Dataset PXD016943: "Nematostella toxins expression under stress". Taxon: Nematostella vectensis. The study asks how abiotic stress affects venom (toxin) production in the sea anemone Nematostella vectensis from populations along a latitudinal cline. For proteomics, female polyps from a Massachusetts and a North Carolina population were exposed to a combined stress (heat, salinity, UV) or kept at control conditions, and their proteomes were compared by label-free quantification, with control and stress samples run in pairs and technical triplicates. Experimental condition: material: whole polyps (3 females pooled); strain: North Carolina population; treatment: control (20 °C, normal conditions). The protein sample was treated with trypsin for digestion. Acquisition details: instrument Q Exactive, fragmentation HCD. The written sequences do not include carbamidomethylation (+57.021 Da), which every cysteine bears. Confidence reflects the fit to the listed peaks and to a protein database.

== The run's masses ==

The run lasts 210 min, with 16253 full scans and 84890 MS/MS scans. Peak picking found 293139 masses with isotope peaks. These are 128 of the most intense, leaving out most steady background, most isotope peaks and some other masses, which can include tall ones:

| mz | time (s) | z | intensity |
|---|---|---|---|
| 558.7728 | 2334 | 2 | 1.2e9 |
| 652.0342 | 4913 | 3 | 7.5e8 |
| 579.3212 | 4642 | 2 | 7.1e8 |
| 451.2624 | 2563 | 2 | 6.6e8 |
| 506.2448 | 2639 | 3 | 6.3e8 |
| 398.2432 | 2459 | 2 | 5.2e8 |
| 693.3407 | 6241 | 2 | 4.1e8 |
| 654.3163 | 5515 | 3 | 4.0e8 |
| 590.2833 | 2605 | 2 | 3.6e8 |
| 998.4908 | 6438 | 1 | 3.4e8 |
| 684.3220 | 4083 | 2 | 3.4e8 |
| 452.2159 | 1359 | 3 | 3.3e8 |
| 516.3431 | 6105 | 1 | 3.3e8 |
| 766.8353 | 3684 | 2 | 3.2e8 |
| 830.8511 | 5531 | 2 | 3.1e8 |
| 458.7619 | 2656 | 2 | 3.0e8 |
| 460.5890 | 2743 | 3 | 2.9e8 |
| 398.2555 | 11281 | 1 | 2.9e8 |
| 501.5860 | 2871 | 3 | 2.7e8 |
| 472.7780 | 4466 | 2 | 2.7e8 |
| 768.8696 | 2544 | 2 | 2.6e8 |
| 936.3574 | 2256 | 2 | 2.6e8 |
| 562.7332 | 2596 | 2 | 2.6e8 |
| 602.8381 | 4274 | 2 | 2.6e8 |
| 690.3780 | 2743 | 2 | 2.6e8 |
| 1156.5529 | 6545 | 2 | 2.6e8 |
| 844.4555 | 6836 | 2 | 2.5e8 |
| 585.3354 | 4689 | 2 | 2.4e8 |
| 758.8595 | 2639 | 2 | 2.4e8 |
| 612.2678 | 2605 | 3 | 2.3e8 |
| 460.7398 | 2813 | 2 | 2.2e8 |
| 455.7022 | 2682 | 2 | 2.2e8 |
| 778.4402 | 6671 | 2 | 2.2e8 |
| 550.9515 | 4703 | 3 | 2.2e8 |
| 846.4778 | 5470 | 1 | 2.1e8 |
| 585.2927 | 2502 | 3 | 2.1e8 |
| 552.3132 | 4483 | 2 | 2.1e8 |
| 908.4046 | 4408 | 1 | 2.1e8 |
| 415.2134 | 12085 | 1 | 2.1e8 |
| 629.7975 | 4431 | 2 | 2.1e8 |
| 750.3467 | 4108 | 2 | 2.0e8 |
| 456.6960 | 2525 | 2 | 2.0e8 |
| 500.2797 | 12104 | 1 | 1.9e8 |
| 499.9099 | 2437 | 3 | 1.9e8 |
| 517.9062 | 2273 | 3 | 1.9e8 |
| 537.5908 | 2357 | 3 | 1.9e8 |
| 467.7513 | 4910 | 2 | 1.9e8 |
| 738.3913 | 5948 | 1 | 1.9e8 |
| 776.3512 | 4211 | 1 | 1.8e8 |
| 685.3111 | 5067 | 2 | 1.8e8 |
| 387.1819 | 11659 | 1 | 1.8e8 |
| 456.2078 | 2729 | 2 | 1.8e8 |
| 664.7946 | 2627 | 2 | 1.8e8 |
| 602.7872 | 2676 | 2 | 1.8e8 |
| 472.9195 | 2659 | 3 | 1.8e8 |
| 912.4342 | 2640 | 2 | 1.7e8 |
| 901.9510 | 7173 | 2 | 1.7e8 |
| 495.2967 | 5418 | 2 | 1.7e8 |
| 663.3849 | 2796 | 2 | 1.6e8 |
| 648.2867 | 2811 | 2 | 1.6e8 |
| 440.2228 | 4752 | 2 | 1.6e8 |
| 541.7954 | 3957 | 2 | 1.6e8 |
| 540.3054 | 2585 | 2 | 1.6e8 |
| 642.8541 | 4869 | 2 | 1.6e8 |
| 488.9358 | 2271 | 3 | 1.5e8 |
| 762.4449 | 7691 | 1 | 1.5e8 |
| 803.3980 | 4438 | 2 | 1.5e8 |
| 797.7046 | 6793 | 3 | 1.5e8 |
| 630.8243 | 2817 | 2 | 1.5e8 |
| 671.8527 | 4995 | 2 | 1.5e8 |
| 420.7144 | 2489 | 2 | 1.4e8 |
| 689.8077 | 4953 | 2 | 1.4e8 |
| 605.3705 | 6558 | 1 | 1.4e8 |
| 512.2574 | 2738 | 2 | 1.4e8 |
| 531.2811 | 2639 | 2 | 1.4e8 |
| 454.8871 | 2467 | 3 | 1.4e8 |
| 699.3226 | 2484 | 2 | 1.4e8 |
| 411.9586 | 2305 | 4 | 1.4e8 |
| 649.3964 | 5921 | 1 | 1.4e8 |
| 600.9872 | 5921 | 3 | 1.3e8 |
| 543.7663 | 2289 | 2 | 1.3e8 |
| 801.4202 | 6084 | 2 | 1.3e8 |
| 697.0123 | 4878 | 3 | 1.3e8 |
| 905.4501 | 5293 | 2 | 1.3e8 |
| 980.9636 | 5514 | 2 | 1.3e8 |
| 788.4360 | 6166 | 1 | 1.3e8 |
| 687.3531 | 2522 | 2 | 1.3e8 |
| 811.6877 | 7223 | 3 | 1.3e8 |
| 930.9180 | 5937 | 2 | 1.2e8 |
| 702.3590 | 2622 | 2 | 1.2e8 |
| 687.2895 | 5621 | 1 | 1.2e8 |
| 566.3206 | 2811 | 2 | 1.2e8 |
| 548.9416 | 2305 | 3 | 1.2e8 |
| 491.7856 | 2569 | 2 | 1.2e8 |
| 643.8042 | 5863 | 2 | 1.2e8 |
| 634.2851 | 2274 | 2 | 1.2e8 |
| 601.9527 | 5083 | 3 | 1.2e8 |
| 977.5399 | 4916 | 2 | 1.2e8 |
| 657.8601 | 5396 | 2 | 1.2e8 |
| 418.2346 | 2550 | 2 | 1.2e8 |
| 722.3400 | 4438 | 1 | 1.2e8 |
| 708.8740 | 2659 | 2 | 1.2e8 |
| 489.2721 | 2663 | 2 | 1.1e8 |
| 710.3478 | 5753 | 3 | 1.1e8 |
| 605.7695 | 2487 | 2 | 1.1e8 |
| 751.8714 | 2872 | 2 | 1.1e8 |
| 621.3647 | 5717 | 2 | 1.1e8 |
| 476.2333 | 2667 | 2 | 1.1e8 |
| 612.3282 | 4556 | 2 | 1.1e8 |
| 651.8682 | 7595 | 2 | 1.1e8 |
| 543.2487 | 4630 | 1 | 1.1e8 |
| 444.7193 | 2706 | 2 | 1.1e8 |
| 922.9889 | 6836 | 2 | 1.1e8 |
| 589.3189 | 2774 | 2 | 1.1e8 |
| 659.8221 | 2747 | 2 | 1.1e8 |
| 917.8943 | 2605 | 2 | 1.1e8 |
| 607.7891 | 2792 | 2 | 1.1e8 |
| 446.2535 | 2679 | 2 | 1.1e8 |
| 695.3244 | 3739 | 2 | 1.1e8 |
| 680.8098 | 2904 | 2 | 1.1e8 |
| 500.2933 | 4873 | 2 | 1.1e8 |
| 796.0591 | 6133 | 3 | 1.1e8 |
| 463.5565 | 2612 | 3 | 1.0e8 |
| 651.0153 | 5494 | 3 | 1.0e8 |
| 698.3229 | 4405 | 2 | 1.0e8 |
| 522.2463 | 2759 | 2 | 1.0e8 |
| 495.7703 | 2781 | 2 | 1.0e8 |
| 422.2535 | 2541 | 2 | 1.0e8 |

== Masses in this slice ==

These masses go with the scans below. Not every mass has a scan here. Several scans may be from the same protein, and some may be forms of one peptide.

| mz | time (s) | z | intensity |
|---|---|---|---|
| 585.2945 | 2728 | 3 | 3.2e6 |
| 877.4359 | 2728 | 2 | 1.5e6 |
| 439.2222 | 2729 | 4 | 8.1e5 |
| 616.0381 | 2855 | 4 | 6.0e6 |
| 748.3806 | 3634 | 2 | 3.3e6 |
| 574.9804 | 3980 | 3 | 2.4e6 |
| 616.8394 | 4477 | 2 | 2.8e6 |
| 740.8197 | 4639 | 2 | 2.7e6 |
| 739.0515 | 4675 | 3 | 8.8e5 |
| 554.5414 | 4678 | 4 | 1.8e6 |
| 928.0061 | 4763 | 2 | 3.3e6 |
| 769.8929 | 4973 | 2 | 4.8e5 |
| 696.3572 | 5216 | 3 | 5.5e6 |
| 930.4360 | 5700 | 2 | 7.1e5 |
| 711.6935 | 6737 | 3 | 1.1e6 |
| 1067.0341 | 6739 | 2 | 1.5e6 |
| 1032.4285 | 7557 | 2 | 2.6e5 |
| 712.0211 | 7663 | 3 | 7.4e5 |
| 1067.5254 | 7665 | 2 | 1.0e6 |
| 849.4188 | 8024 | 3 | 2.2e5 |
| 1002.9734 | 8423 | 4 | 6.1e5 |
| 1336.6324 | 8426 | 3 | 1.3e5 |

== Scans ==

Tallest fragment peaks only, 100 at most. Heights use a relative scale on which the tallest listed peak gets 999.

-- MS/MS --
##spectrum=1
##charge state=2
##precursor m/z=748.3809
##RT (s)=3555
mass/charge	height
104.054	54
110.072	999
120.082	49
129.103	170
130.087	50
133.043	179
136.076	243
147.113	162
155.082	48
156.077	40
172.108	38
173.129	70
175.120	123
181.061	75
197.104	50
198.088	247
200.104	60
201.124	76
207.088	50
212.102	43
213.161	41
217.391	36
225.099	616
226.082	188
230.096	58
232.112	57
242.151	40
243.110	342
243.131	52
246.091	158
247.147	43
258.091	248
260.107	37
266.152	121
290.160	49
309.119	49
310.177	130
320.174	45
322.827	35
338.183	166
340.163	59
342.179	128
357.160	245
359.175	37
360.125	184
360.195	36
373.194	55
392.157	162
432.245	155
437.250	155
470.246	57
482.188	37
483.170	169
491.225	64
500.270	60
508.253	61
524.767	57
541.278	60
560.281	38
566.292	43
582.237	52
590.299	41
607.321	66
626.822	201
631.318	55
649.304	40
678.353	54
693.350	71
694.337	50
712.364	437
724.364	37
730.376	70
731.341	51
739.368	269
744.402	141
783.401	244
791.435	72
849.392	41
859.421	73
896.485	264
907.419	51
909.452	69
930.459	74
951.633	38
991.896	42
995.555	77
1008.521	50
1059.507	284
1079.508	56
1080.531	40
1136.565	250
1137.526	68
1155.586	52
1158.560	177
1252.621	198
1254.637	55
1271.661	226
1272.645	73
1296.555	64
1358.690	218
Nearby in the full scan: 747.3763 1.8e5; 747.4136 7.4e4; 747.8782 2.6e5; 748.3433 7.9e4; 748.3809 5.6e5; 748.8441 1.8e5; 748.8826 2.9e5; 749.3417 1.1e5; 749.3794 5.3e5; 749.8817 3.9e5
Annotation:
175.12  y1+
560.28  y5+
631.32  y6+
744.40  y7+
859.42  y8+
930.46  y9+
1059.51  y10+
1158.56  y11+
1271.66  y12+
1358.69  y13+
225.10  b2+
338.18  b3+
437.25  b4+
566.29  b5+
1254.64  y12-NH3+
207.09  b2-H2O+
320.17  b3-H2O+
197.10  a2+
739.37  prec-H2O++
342.18  int AAQA
110.07  immonium H
First choice: HSLVEADIAAQADR - 0.99
From: Spectrin beta chain (NEMVEDRAFT_v1g165235, A7S1C0)

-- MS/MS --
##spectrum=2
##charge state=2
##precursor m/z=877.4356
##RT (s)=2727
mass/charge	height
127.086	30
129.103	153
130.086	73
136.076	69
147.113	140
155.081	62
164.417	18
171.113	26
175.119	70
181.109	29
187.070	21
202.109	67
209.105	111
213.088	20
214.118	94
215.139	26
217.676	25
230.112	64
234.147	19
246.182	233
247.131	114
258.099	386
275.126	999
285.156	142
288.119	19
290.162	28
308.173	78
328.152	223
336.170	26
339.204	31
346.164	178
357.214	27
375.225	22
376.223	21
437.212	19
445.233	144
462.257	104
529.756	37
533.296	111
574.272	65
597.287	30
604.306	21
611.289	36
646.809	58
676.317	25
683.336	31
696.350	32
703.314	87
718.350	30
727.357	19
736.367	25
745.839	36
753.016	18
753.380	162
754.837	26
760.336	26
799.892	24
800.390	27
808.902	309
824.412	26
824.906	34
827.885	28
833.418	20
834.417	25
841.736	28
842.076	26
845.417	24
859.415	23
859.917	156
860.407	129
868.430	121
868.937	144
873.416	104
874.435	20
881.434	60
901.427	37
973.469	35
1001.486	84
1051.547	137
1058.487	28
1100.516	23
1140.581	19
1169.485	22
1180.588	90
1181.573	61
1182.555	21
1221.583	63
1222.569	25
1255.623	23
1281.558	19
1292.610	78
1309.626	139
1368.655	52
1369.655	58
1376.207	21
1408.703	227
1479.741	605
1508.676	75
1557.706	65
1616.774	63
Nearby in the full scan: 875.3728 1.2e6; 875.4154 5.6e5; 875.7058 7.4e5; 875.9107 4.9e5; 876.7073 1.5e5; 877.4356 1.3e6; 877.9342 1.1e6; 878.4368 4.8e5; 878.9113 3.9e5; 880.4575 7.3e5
Annotation:
147.11  y1+
246.18  y2+
375.23  y3+
462.26  y4+
533.30  y5+
696.35  y6+
753.38  y7+
881.43  y8+
1051.55  y10+
1180.59  y11+
1309.63  y12+
1408.70  y13+
1479.74  y14+
1616.77  y15+
808.90  y15++
275.13  b2+
346.16  b3+
445.23  b4+
574.27  b5+
703.31  b6+
760.34  b7+
873.42  b8+
437.21  b8++
1001.49  b9+
1058.49  b10+
529.76  b10++
1221.58  b11+
611.29  b11++
1292.61  b12+
646.81  b12++
1508.68  b14+
754.84  b14++
129.10  y1-H2O+
130.09  y1-NH3+
357.21  y3-H2O+
799.89  y15-H2O++
800.39  y15-NH3++
328.15  b3-H2O+
745.84  b14-H2O++
247.13  a2+
868.43  prec-H2O++
171.11  int AV
181.11  int HA-CO
209.11  int HA
288.12  int ASE
308.17  int HAV
136.08  immonium Y
868.94  prec-H2O++ iso1
First choice: HHAVEEGIQGYASEVK - 0.99
From: Spectrin beta chain (NEMVEDRAFT_v1g165235, A7S1C0)

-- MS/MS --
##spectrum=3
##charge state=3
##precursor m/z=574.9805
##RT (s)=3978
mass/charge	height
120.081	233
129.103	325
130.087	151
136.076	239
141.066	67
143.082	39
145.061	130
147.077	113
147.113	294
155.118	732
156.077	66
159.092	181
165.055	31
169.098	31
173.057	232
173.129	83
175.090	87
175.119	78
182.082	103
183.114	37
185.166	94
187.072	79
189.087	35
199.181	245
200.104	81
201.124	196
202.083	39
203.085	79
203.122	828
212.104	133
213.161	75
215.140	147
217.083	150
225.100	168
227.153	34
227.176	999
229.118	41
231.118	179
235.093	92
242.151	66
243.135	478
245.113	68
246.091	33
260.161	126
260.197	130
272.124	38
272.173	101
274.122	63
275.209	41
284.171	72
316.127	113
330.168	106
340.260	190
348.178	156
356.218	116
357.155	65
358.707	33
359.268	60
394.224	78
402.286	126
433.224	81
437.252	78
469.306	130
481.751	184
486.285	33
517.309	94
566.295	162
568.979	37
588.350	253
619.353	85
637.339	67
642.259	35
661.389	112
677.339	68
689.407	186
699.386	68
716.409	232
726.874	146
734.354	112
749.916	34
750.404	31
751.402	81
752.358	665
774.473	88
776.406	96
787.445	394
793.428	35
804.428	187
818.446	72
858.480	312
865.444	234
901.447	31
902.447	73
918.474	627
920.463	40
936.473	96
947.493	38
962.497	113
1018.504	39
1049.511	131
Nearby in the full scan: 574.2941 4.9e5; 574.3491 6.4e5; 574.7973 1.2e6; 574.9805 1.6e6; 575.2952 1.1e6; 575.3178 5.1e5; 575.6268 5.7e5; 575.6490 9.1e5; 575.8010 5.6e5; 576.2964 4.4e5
Relative to scan 1, the neutral mass is about 227.17 Da heavier. The peaks in common include that scan's b2+, b4+ and b5+. Shifted by that mass: that scan's y1+ to 402.29 (y3+ here), y5+ to 787.45 (y7+ here), y6+ to 858.48 (y8+ here).
Annotation:
147.11  y1+
402.29  y3+
517.31  y4+
588.35  y5+
716.41  y6+
358.71  y6++
787.45  y7+
394.22  y7++
858.48  y8+
486.29  y9++
749.92  y14++
793.43  y15++
225.10  b2+
437.25  b4+
566.30  b5+
637.34  b6+
752.36  b7+
865.44  b8+
433.22  b8++
936.47  b9+
129.10  y1-H2O+
130.09  y1-NH3+
699.39  y6-NH3+
734.35  b7-H2O+
918.47  b9-H2O+
568.98  prec-H2O+++
First choice: HSLVEADIAAQADRVK - 0.99
From: Spectrin beta chain (NEMVEDRAFT_v1g165235, A7S1C0)

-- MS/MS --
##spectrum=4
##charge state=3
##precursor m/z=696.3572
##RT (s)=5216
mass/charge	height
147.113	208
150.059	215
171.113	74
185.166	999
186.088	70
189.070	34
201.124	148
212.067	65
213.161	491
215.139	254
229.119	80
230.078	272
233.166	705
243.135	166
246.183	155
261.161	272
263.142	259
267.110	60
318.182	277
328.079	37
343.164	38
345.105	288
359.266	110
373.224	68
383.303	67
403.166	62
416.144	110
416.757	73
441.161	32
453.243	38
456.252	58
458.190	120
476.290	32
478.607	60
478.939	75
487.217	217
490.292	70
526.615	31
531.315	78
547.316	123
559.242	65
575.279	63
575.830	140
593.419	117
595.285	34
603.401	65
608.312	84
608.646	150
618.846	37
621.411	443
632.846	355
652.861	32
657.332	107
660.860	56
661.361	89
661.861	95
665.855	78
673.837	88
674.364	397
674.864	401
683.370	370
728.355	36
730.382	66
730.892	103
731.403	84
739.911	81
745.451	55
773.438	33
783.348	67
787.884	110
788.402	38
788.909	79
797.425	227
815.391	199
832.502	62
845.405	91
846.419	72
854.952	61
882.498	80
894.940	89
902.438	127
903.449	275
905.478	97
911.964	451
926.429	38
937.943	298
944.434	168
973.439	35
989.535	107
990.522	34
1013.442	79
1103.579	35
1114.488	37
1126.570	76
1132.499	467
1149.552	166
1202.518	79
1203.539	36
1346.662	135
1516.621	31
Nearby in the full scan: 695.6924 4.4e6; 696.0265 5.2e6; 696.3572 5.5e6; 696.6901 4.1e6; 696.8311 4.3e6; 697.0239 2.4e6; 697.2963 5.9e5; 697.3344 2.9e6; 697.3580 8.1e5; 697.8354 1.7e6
Annotation:
147.11  y1+
246.18  y2+
359.27  y3+
745.45  y7+
373.22  y7++
882.50  y8+
1126.57  y10+
1346.66  y12+
673.84  y12++
730.38  y13++
787.88  y14++
845.41  y15++
902.44  y16++
937.94  y17++
213.16  b2+
944.43  b9-NH3+
185.17  a2+
345.11  int NDD
416.14  int ANDD
458.19  int NDDL
First choice: IVANDDLGYDEHSAEVLVK - 0.90
From: Spectrin beta chain (NEMVEDRAFT_v1g165235, A7S1C0)

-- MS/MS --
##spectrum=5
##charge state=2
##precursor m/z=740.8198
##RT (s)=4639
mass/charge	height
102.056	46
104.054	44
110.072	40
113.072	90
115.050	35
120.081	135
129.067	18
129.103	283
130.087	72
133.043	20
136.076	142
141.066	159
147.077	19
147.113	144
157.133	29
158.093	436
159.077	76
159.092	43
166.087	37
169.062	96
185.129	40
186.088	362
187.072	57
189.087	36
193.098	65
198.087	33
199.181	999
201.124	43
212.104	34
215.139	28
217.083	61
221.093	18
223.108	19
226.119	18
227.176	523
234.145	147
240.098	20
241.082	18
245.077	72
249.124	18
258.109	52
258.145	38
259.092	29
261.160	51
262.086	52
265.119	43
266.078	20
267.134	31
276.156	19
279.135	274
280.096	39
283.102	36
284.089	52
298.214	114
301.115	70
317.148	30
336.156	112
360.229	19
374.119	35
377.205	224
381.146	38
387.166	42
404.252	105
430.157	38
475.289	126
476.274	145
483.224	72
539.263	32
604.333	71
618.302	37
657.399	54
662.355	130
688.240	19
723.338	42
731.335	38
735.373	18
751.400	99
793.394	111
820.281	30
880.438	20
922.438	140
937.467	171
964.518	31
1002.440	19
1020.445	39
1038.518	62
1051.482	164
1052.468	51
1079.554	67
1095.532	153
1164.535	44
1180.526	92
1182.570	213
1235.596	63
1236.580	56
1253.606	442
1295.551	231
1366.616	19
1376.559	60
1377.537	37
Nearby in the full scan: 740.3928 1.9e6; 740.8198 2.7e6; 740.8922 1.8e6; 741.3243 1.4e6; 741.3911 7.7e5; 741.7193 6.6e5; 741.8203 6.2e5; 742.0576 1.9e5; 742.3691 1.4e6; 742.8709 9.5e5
Annotation:
147.11  y1+
276.16  y2+
377.21  y3+
476.27  y4+
662.36  y5+
793.39  y6+
922.44  y7+
1051.48  y8+
1180.53  y9+
1295.55  y10+
186.09  b2+
301.12  b3+
430.16  b4+
688.24  b6+
129.10  y1-H2O+
130.09  y1-NH3+
258.15  y2-H2O+
169.06  b2-NH3+
283.10  b3-H2O+
284.09  b3-NH3+
158.09  a2+
374.12  int DEE
102.06  immonium E
104.05  immonium M
159.09  immonium W
First choice: NADEEEMWVTEK - 0.99
From: Spectrin beta chain (NEMVEDRAFT_v1g165235, A7S1C0)

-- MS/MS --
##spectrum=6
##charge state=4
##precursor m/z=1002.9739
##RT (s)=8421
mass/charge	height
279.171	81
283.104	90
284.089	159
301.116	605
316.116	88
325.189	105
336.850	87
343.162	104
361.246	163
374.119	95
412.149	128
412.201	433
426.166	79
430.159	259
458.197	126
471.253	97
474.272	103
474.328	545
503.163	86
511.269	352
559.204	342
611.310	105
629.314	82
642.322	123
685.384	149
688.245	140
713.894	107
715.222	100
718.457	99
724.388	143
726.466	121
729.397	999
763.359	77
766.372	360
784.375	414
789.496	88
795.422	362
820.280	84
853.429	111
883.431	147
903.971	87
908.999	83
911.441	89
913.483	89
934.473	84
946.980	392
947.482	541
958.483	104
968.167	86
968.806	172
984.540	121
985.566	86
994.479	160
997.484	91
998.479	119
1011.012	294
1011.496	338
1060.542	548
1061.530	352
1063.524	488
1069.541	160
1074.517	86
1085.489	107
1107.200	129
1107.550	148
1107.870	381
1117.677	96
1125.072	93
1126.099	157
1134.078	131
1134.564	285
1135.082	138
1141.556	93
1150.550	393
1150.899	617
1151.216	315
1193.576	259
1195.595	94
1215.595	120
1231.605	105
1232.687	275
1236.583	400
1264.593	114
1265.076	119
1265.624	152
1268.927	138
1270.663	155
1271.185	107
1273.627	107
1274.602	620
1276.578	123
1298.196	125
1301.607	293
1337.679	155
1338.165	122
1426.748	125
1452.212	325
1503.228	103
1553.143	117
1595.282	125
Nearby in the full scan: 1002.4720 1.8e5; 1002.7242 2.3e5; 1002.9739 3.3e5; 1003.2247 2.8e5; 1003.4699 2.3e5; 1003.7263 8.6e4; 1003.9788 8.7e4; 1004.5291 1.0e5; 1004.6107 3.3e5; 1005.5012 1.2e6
Annotation:
361.25  y3+
474.33  y4+
718.46  y6+
789.50  y7+
1117.68  y10+
1232.69  y11+
685.38  y12++
713.89  y13++
795.42  y14++
946.98  y17++
1011.01  y18++
1060.54  y19++
1134.08  y20++
1215.60  y21++
1452.21  y25++
1063.52  y27+++
1107.20  y28+++
1274.60  y32+++
301.12  b3+
430.16  b4+
559.20  b5+
688.25  b6+
1125.07  y20-H2O++
1264.59  y22-NH3++
283.10  b3-H2O+
284.09  b3-NH3+
412.15  b4-H2O+
316.12  int ADE
343.16  int DLN
374.12  int DEE
426.17  int DYF
503.16  int DEEE
947.48  y17++ iso1
First choice: NADEEEMWVTEKDYFVQSTDYGHDLNTAMILLTK as its M+2 isotope - 0.99
From: Spectrin beta chain (NEMVEDRAFT_v1g165235, A7S1C0)

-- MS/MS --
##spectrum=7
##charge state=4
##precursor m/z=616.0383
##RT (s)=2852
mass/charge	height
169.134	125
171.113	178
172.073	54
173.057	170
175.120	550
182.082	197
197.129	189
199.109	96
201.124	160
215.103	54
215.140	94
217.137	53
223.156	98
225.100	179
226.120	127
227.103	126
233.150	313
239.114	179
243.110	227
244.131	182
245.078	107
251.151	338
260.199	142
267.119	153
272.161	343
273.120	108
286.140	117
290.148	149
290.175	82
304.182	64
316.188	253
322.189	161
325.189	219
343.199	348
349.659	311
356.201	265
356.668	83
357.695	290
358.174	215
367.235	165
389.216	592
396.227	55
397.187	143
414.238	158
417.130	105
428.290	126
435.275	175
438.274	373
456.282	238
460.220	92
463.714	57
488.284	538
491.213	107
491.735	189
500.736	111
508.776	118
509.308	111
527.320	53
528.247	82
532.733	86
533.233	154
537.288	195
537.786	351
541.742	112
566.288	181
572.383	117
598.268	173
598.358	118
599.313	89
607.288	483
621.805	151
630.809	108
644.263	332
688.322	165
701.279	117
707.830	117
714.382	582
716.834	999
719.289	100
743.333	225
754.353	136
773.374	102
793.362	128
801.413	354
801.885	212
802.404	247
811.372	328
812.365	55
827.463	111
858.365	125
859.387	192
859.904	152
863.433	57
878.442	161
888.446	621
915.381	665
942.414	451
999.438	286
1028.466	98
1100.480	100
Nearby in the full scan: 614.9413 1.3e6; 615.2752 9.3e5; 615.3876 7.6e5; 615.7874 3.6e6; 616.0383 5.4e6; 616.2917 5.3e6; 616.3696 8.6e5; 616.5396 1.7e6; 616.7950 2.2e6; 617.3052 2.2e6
Annotation:
175.12  y1+
290.15  y2+
389.22  y3+
488.28  y4+
714.38  y6+
357.70  y6++
801.41  y7+
888.45  y8+
508.78  y9++
566.29  y10++
630.81  y11++
688.32  y12++
716.83  y13++
773.37  y14++
801.89  y15++
644.26  b5+
743.33  b6+
858.37  b7+
915.38  b8+
1028.47  b9+
273.12  y2-NH3+
599.31  y5-H2O+
621.81  y11-H2O++
707.83  y13-H2O++
286.14  int DGL
417.13  int GDED
First choice: AFHCQVDGLGDEDKSSPEVVDR as its M+1 isotope - 0.99
From: Spectrin beta chain (NEMVEDRAFT_v1g165235, A7S1C0)

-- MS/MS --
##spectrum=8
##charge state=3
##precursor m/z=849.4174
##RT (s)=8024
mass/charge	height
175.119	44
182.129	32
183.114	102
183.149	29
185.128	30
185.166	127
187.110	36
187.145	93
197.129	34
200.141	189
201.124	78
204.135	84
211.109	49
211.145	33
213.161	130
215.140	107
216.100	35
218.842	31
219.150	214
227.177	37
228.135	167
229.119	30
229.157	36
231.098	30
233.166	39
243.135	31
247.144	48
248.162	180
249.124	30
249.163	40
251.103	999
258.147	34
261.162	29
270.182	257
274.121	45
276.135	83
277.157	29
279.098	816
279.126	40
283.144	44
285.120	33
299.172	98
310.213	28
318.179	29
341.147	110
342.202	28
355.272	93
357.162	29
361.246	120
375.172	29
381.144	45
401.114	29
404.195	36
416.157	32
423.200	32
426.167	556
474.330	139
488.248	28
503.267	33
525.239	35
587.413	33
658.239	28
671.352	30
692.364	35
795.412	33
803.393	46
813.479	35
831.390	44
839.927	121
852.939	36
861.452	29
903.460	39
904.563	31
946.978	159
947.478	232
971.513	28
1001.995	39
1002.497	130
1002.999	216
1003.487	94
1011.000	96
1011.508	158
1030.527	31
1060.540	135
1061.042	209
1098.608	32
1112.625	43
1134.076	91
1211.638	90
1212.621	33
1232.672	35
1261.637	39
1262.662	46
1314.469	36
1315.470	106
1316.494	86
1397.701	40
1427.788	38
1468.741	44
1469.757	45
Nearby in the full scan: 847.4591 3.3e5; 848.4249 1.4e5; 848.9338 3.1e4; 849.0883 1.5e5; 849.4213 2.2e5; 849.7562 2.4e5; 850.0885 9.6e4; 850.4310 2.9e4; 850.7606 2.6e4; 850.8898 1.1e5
Annotation:
248.16  y2+
361.25  y3+
474.33  y4+
587.41  y5+
852.94  y15++
903.46  y16++
946.98  y17++
1011.00  y18++
1060.54  y19++
1134.08  y20++
279.10  b2+
426.17  b3+
525.24  b4+
229.16  y4-NH3++
1002.00  y18-H2O++
1002.50  y18-NH3++
251.10  a2+
187.15  int LT-CO
197.13  int LT-H2O
200.14  int VQ-CO
201.12  int DL-CO
215.14  int LT
216.10  int QS
219.15  int FV-CO
227.18  int IL
228.14  int VQ
229.12  int DL
247.14  int FV
423.20  int GHDL
947.48  y17++ iso1
1003.00  y18-NH3++ iso1
1011.51  y18++ iso1
1061.04  y19++ iso1
First choice: DYFVQSTDYGHDLNTAMILLTK as its M+1 isotope - 0.95
From: Spectrin beta chain (NEMVEDRAFT_v1g165235, A7S1C0)

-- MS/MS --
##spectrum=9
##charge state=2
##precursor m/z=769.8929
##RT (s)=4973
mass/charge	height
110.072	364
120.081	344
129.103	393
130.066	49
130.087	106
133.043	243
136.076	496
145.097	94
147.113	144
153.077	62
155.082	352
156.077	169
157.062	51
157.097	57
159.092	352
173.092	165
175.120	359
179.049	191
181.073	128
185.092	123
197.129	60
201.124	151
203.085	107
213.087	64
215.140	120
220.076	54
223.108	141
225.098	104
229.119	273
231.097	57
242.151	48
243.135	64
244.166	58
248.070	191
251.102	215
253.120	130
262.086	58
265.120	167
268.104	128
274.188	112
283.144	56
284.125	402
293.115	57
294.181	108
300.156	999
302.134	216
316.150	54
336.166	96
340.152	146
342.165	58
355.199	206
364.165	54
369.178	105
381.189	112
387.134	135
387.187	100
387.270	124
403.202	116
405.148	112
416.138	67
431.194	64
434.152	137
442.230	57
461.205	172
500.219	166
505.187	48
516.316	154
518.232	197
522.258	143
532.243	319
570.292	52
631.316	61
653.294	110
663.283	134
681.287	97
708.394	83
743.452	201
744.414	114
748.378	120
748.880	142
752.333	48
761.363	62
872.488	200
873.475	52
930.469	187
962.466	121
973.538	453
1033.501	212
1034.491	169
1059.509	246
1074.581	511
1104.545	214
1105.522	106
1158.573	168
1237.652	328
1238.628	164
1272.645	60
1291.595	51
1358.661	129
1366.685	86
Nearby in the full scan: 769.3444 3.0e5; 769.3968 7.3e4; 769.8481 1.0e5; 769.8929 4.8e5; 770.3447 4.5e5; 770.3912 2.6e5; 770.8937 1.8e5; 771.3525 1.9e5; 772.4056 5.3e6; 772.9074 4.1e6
Annotation:
175.12  y1+
631.32  y6+
930.47  y9+
1059.51  y10+
1158.57  y11+
181.07  b1+
268.10  b2+
381.19  b3+
153.08  a1+
761.36  prec-NH3++
110.07  immonium H
First choice: [Carbamyl]-HSLVEADIAAQADR - 0.35; or something else - 0.65
From: Spectrin beta chain (NEMVEDRAFT_v1g165235, A7S1C0), if the peptide is right

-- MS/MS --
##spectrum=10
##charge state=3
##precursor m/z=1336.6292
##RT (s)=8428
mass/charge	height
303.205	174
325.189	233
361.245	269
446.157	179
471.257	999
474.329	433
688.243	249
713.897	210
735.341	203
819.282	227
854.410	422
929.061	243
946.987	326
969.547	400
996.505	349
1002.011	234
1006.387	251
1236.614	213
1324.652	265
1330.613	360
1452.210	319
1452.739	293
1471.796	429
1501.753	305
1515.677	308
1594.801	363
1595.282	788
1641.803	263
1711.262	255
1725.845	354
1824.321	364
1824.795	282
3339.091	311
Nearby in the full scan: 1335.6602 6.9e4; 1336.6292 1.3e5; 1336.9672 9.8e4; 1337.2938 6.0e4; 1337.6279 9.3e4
Annotation:
361.25  y3+
474.33  y4+
713.90  y13++
946.99  y17++
1452.21  y25++
1501.75  y26++
1594.80  y27++
688.24  b6+
819.28  b7+
1002.01  y18-H2O++
1330.61  prec-NH3+++
First choice: NADEEEMWVTEKDYFVQSTDYGHDLNTAMILLTK as its M+1 isotope - 0.60; or something else - 0.40
From: Spectrin beta chain (NEMVEDRAFT_v1g165235, A7S1C0), if the peptide is right

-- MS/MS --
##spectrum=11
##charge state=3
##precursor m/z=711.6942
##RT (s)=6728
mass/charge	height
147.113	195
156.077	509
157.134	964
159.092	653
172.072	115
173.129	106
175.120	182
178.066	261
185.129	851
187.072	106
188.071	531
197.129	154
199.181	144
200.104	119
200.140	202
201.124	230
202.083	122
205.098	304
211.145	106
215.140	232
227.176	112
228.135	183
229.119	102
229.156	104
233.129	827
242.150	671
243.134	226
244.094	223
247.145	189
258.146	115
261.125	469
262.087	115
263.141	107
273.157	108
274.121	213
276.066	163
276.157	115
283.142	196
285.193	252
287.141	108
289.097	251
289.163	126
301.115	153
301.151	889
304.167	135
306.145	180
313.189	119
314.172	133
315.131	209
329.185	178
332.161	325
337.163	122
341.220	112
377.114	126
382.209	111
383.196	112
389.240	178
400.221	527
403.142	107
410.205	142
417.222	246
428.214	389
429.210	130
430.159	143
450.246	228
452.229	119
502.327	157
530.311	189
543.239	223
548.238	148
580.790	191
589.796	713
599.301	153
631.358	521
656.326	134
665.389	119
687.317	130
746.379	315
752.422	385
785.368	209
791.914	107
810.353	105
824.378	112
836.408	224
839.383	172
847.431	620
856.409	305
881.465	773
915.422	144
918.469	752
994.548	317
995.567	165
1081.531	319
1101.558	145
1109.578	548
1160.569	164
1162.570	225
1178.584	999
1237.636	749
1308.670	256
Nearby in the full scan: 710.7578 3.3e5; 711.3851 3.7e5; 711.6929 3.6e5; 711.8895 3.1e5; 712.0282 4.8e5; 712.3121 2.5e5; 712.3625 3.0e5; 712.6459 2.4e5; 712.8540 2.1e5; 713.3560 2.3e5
Annotation:
175.12  y1+
289.16  y2+
417.22  y3+
530.31  y4+
631.36  y5+
746.38  y6+
847.43  y7+
918.47  y8+
1081.53  y9+
1178.58  y10+
589.80  y10++
172.07  b2+
301.12  b3+
430.16  b4+
543.24  b5+
656.33  b6+
785.37  b7+
856.41  b8+
1160.57  y10-H2O+
580.79  y10-H2O++
839.38  b8-NH3+
314.17  int LEA
332.16  int PYA
548.24  int PYATD
First choice: NGEELLEAVPYATDTIQNR - 0.99
From: Spectrin beta chain (NEMVEDRAFT_v1g165235, A7S1C0)
Probably co-isolated: LAGADIESYLLEK/2 at m/z 711.39, with y1+ 147.11, b2+ 185.13, b3+ 242.15, y2+ 276.16, b4+ 313.19, y3+ 389.24, b5+ 428.21, y4+ 502.33, y5+ 665.39, y6+ 752.42, y7+ 881.47, y8+ 994.55, y9+ 1109.58, y11+ 1237.64, y12+ 1308.67

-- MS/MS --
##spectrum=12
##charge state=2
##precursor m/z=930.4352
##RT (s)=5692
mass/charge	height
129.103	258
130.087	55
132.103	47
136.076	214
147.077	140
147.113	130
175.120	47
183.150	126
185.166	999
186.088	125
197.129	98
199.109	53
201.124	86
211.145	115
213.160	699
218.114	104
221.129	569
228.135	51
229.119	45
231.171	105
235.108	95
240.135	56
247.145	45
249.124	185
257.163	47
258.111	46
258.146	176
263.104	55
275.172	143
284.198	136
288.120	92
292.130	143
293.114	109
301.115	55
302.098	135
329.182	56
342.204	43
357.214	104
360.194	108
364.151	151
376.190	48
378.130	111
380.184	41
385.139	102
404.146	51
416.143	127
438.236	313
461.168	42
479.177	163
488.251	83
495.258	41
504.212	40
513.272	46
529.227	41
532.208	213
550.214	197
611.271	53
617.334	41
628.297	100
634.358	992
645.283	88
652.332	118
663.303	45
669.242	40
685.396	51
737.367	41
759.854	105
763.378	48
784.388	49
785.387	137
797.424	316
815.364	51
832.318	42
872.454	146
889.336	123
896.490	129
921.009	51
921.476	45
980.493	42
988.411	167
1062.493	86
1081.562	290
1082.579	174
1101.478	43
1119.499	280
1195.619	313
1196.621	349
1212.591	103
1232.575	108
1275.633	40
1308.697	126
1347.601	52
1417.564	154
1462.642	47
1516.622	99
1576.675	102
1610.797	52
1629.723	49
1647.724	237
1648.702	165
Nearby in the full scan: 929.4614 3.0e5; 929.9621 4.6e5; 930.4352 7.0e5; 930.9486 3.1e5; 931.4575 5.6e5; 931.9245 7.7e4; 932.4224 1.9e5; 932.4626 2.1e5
Annotation:
132.10  y1+
231.17  y2+
784.39  y7+
1062.49  y9+
1119.50  y10+
1232.58  y11+
1347.60  y12+
1462.64  y13+
1576.68  y14+
1647.72  y15+
213.16  b2+
284.20  b3+
513.27  b5+
628.30  b6+
1629.72  b15+
815.36  b15++
342.20  y3-H2O+
1101.48  y10-H2O+
495.26  b5-H2O+
611.27  b6-NH3+
663.30  b12-NH3++
185.17  a2+
288.12  int SAE
301.12  int AND
416.14  int ANDD
136.08  immonium Y
First choice: IVANDDLGYDEHSAEVL - 0.90
From: Spectrin beta chain (NEMVEDRAFT_v1g165235, A7S1C0)

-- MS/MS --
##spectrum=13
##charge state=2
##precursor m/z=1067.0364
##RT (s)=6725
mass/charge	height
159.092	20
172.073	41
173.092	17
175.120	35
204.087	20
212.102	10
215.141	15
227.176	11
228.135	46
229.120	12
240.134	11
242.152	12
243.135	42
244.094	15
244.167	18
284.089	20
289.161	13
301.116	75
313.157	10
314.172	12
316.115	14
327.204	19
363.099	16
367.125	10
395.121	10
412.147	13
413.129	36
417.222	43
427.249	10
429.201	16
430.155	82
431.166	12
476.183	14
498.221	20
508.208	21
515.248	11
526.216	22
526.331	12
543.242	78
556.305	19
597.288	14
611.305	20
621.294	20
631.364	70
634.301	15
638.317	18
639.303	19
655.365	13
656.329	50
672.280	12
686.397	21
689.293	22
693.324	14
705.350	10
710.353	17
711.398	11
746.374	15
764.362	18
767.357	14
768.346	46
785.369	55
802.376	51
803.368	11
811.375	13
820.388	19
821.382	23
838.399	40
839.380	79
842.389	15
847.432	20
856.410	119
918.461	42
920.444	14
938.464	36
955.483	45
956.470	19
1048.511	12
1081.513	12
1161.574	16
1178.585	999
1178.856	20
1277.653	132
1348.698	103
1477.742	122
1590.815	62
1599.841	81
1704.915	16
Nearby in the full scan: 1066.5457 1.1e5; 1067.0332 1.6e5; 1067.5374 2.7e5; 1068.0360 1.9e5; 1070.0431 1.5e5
The same neutral mass as scan 11, at another charge and at about the same time. Recurring here: that scan's y1+, y2+, y3+, y5+, y6+, y7+, y8+ and y10+.
Annotation:
175.12  y1+
289.16  y2+
417.22  y3+
631.36  y5+
746.37  y6+
847.43  y7+
918.46  y8+
1178.59  y10+
1277.65  y11+
1348.70  y12+
1477.74  y13+
1590.82  y14+
172.07  b2+
301.12  b3+
430.16  b4+
543.24  b5+
656.33  b6+
785.37  b7+
856.41  b8+
955.48  b9+
1161.57  y10-NH3+
284.09  b3-NH3+
412.15  b4-H2O+
413.13  b4-NH3+
526.22  b5-NH3+
638.32  b6-H2O+
639.30  b6-NH3+
767.36  b7-H2O+
768.35  b7-NH3+
838.40  b8-H2O+
839.38  b8-NH3+
938.46  b9-NH3+
515.25  a5+
173.09  int AT
215.14  int TI
227.18  int LL
242.15  int IQ
243.14  int EL
314.17  int LEA
316.12  int GEE
429.20  int GEEL
First choice: NGEELLEAVPYATDTIQNR - 0.99
From: Spectrin beta chain (NEMVEDRAFT_v1g165235, A7S1C0)

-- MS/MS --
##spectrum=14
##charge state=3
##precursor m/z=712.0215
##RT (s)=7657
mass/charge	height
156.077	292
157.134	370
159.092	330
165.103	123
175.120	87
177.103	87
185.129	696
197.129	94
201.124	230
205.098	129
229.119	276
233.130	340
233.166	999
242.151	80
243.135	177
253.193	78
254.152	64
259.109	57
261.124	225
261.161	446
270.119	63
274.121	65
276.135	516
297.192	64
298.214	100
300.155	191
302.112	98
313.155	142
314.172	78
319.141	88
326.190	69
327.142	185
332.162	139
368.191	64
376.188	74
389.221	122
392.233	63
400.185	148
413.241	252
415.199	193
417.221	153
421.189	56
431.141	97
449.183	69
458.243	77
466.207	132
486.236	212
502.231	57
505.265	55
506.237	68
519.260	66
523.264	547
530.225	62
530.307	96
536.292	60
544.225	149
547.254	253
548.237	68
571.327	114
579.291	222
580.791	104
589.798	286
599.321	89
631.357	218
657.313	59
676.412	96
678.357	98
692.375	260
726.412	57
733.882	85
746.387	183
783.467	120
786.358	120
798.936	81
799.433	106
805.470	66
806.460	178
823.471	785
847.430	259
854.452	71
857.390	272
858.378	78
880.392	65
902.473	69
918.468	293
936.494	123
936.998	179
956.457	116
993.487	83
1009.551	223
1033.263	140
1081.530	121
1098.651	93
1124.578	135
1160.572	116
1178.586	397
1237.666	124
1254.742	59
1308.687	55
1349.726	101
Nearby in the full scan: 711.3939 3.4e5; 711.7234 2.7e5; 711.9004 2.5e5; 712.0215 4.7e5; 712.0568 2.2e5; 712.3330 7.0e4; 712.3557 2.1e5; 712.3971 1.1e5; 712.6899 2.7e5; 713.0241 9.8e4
Compared with scan 11, the neutral mass is about 0.98 Da heavier. Recurring here: scan 11's y4+, y5+, y6+, y7+, y8+, y9+, y10+ and y10++. Moved by the same mass: scan 11's b4+ to 431.14, b5+ to 544.23, b6+ to 657.31, b7+ to 786.36, b8+ to 857.39.
Annotation:
175.12  y1+
417.22  y3+
530.31  y4+
631.36  y5+
746.39  y6+
847.43  y7+
918.47  y8+
1081.53  y9+
1178.59  y10+
589.80  y10++
431.14  b4+
544.23  b5+
657.31  b6+
786.36  b7+
857.39  b8+
956.46  b9+
1160.57  y10-H2O+
580.79  y10-H2O++
First choice: N[Deamidated]GEELLEAVPYATDTIQNR - 0.90
From: Spectrin beta chain (NEMVEDRAFT_v1g165235, A7S1C0)

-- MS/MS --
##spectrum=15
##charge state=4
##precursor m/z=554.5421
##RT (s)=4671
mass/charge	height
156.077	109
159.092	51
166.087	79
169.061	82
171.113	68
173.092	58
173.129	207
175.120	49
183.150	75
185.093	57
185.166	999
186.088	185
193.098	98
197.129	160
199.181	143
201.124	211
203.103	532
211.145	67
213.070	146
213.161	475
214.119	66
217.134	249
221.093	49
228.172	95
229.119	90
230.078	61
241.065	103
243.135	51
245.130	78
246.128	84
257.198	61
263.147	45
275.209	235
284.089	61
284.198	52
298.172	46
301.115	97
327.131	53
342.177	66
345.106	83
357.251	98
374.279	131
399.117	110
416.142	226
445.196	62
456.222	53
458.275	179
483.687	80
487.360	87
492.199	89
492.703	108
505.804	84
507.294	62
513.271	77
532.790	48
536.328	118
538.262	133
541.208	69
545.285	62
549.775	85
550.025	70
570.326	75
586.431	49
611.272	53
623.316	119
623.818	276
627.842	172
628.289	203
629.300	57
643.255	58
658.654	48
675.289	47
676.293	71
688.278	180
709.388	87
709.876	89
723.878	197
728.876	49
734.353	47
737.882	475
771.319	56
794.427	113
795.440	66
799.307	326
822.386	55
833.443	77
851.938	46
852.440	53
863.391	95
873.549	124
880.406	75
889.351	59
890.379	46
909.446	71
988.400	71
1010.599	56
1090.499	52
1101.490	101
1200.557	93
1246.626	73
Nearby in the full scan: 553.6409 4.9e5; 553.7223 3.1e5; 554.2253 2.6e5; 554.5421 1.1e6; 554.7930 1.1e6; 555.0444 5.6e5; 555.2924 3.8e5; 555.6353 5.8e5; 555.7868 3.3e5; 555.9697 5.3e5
Against scan 4, the neutral mass is about 128.09 Da heavier. The peaks in common include that scan's b2+. Shifted by that mass: scan 4's y1+ to 275.21 (y2+ here), y2+ to 374.28 (y3+ here), y3+ to 487.36 (y4+ here), y7+ to 873.55 (y8+ here), y8+ to 1010.60 (y9+ here).
Annotation:
275.21  y2+
374.28  y3+
487.36  y4+
586.43  y5+
873.55  y8+
1010.60  y9+
505.80  y9++
570.33  y10++
627.84  y11++
737.88  y13++
794.43  y14++
851.94  y15++
909.45  y16++
213.16  b2+
284.20  b3+
513.27  b5+
628.29  b6+
257.20  y2-H2O+
357.25  y3-NH3+
728.88  y13-H2O++
611.27  b6-NH3+
185.17  a2+
301.12  int AND
345.11  int NDD
416.14  int ANDD
852.44  y15++ iso1
First choice: IVANDDLGYDEHSAEVLVKK - 0.99
From: Spectrin beta chain (NEMVEDRAFT_v1g165235, A7S1C0)

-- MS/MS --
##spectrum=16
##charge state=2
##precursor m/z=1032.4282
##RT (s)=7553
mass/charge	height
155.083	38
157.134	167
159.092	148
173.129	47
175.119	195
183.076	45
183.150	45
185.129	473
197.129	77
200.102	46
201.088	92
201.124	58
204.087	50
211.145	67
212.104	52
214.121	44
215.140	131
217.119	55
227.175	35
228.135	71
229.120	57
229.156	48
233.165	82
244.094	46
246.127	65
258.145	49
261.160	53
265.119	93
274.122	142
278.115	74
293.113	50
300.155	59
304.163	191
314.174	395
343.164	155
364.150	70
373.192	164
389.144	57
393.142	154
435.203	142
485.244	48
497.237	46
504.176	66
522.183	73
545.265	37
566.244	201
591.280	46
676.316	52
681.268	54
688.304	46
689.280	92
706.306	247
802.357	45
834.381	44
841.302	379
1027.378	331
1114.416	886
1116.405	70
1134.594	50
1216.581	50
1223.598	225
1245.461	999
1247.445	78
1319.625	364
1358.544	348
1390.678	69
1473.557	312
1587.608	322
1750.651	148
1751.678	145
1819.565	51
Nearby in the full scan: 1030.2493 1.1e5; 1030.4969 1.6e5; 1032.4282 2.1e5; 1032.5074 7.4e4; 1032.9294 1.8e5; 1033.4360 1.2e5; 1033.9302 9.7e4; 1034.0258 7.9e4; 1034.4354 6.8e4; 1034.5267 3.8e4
Annotation:
175.12  y1+
304.16  y2+
435.20  y3+
566.24  y4+
681.27  y5+
841.30  y6+
1027.38  y7+
1114.42  y8+
1245.46  y9+
1358.54  y10+
1473.56  y11+
1587.61  y12+
185.13  b2+
314.17  b3+
591.28  b5+
706.31  b6+
688.30  b6-H2O+
689.28  b6-NH3+
802.36  b7-NH3+
157.13  a2+
183.08  int AE-H2O
201.09  int AE
201.12  int DI-CO
229.12  int DI
265.12  int EY-CO
278.12  int YN
293.11  int EY
343.16  int NDI
364.15  int AEY
393.14  int YND
522.18  int EYND
159.09  immonium W
First choice: IAEYNDIMSWCDMMER - 0.99
From: Spectrin beta chain (NEMVEDRAFT_v1g165235, A7S1C0)

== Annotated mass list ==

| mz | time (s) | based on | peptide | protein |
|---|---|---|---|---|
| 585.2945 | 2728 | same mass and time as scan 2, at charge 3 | HHAVEEGIQGYASEVK | Spectrin beta chain (A7S1C0) |
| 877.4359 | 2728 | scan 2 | HHAVEEGIQGYASEVK | Spectrin beta chain (A7S1C0) |
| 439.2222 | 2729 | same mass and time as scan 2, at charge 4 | HHAVEEGIQGYASEVK | Spectrin beta chain (A7S1C0) |
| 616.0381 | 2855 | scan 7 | AFHCQVDGLGDEDKSSPEVVDR as its M+1 isotope | Spectrin beta chain (A7S1C0) |
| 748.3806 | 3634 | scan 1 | HSLVEADIAAQADR | Spectrin beta chain (A7S1C0) |
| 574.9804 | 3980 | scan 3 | HSLVEADIAAQADRVK | Spectrin beta chain (A7S1C0) |
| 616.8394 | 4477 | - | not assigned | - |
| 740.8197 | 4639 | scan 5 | NADEEEMWVTEK | Spectrin beta chain (A7S1C0) |
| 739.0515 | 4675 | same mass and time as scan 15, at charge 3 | IVANDDLGYDEHSAEVLVKK | Spectrin beta chain (A7S1C0) |
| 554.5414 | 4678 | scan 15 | IVANDDLGYDEHSAEVLVKK | Spectrin beta chain (A7S1C0) |
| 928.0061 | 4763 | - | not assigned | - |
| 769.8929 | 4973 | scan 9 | [Carbamyl]-HSLVEADIAAQADR (only a guess) | Spectrin beta chain (A7S1C0), if the peptide is right |
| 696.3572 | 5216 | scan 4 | IVANDDLGYDEHSAEVLVK | Spectrin beta chain (A7S1C0) |
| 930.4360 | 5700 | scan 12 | IVANDDLGYDEHSAEVL | Spectrin beta chain (A7S1C0) |
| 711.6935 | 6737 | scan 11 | NGEELLEAVPYATDTIQNR | Spectrin beta chain (A7S1C0) |
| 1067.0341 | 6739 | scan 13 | NGEELLEAVPYATDTIQNR | Spectrin beta chain (A7S1C0) |
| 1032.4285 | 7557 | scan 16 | IAEYNDIMSWCDMMER | Spectrin beta chain (A7S1C0) |
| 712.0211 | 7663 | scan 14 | N[Deamidated]GEELLEAVPYATDTIQNR | Spectrin beta chain (A7S1C0) |
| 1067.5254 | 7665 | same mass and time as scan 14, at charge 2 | N[Deamidated]GEELLEAVPYATDTIQNR | Spectrin beta chain (A7S1C0) |
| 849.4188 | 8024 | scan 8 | DYFVQSTDYGHDLNTAMILLTK as its M+1 isotope | Spectrin beta chain (A7S1C0) |
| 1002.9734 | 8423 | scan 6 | NADEEEMWVTEKDYFVQSTDYGHDLNTAMILLTK as its M+2 isotope | Spectrin beta chain (A7S1C0) |
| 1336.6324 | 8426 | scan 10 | NADEEEMWVTEKDYFVQSTDYGHDLNTAMILLTK as its M+1 isotope (uncertain) | Spectrin beta chain (A7S1C0), if the peptide is right |

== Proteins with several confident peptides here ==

- Scans 1, 2, 3, 4, 5, 6, 7, 8, 11, 12, 13, 14, 15 and 16: 12 peptides of Spectrin beta chain (NEMVEDRAFT_v1g165235, A7S1C0). These scans cover residues 539-554, 619-652, 673-691 and 723-796 of its 2297 residues. Scans 9 and 10 may belong here too.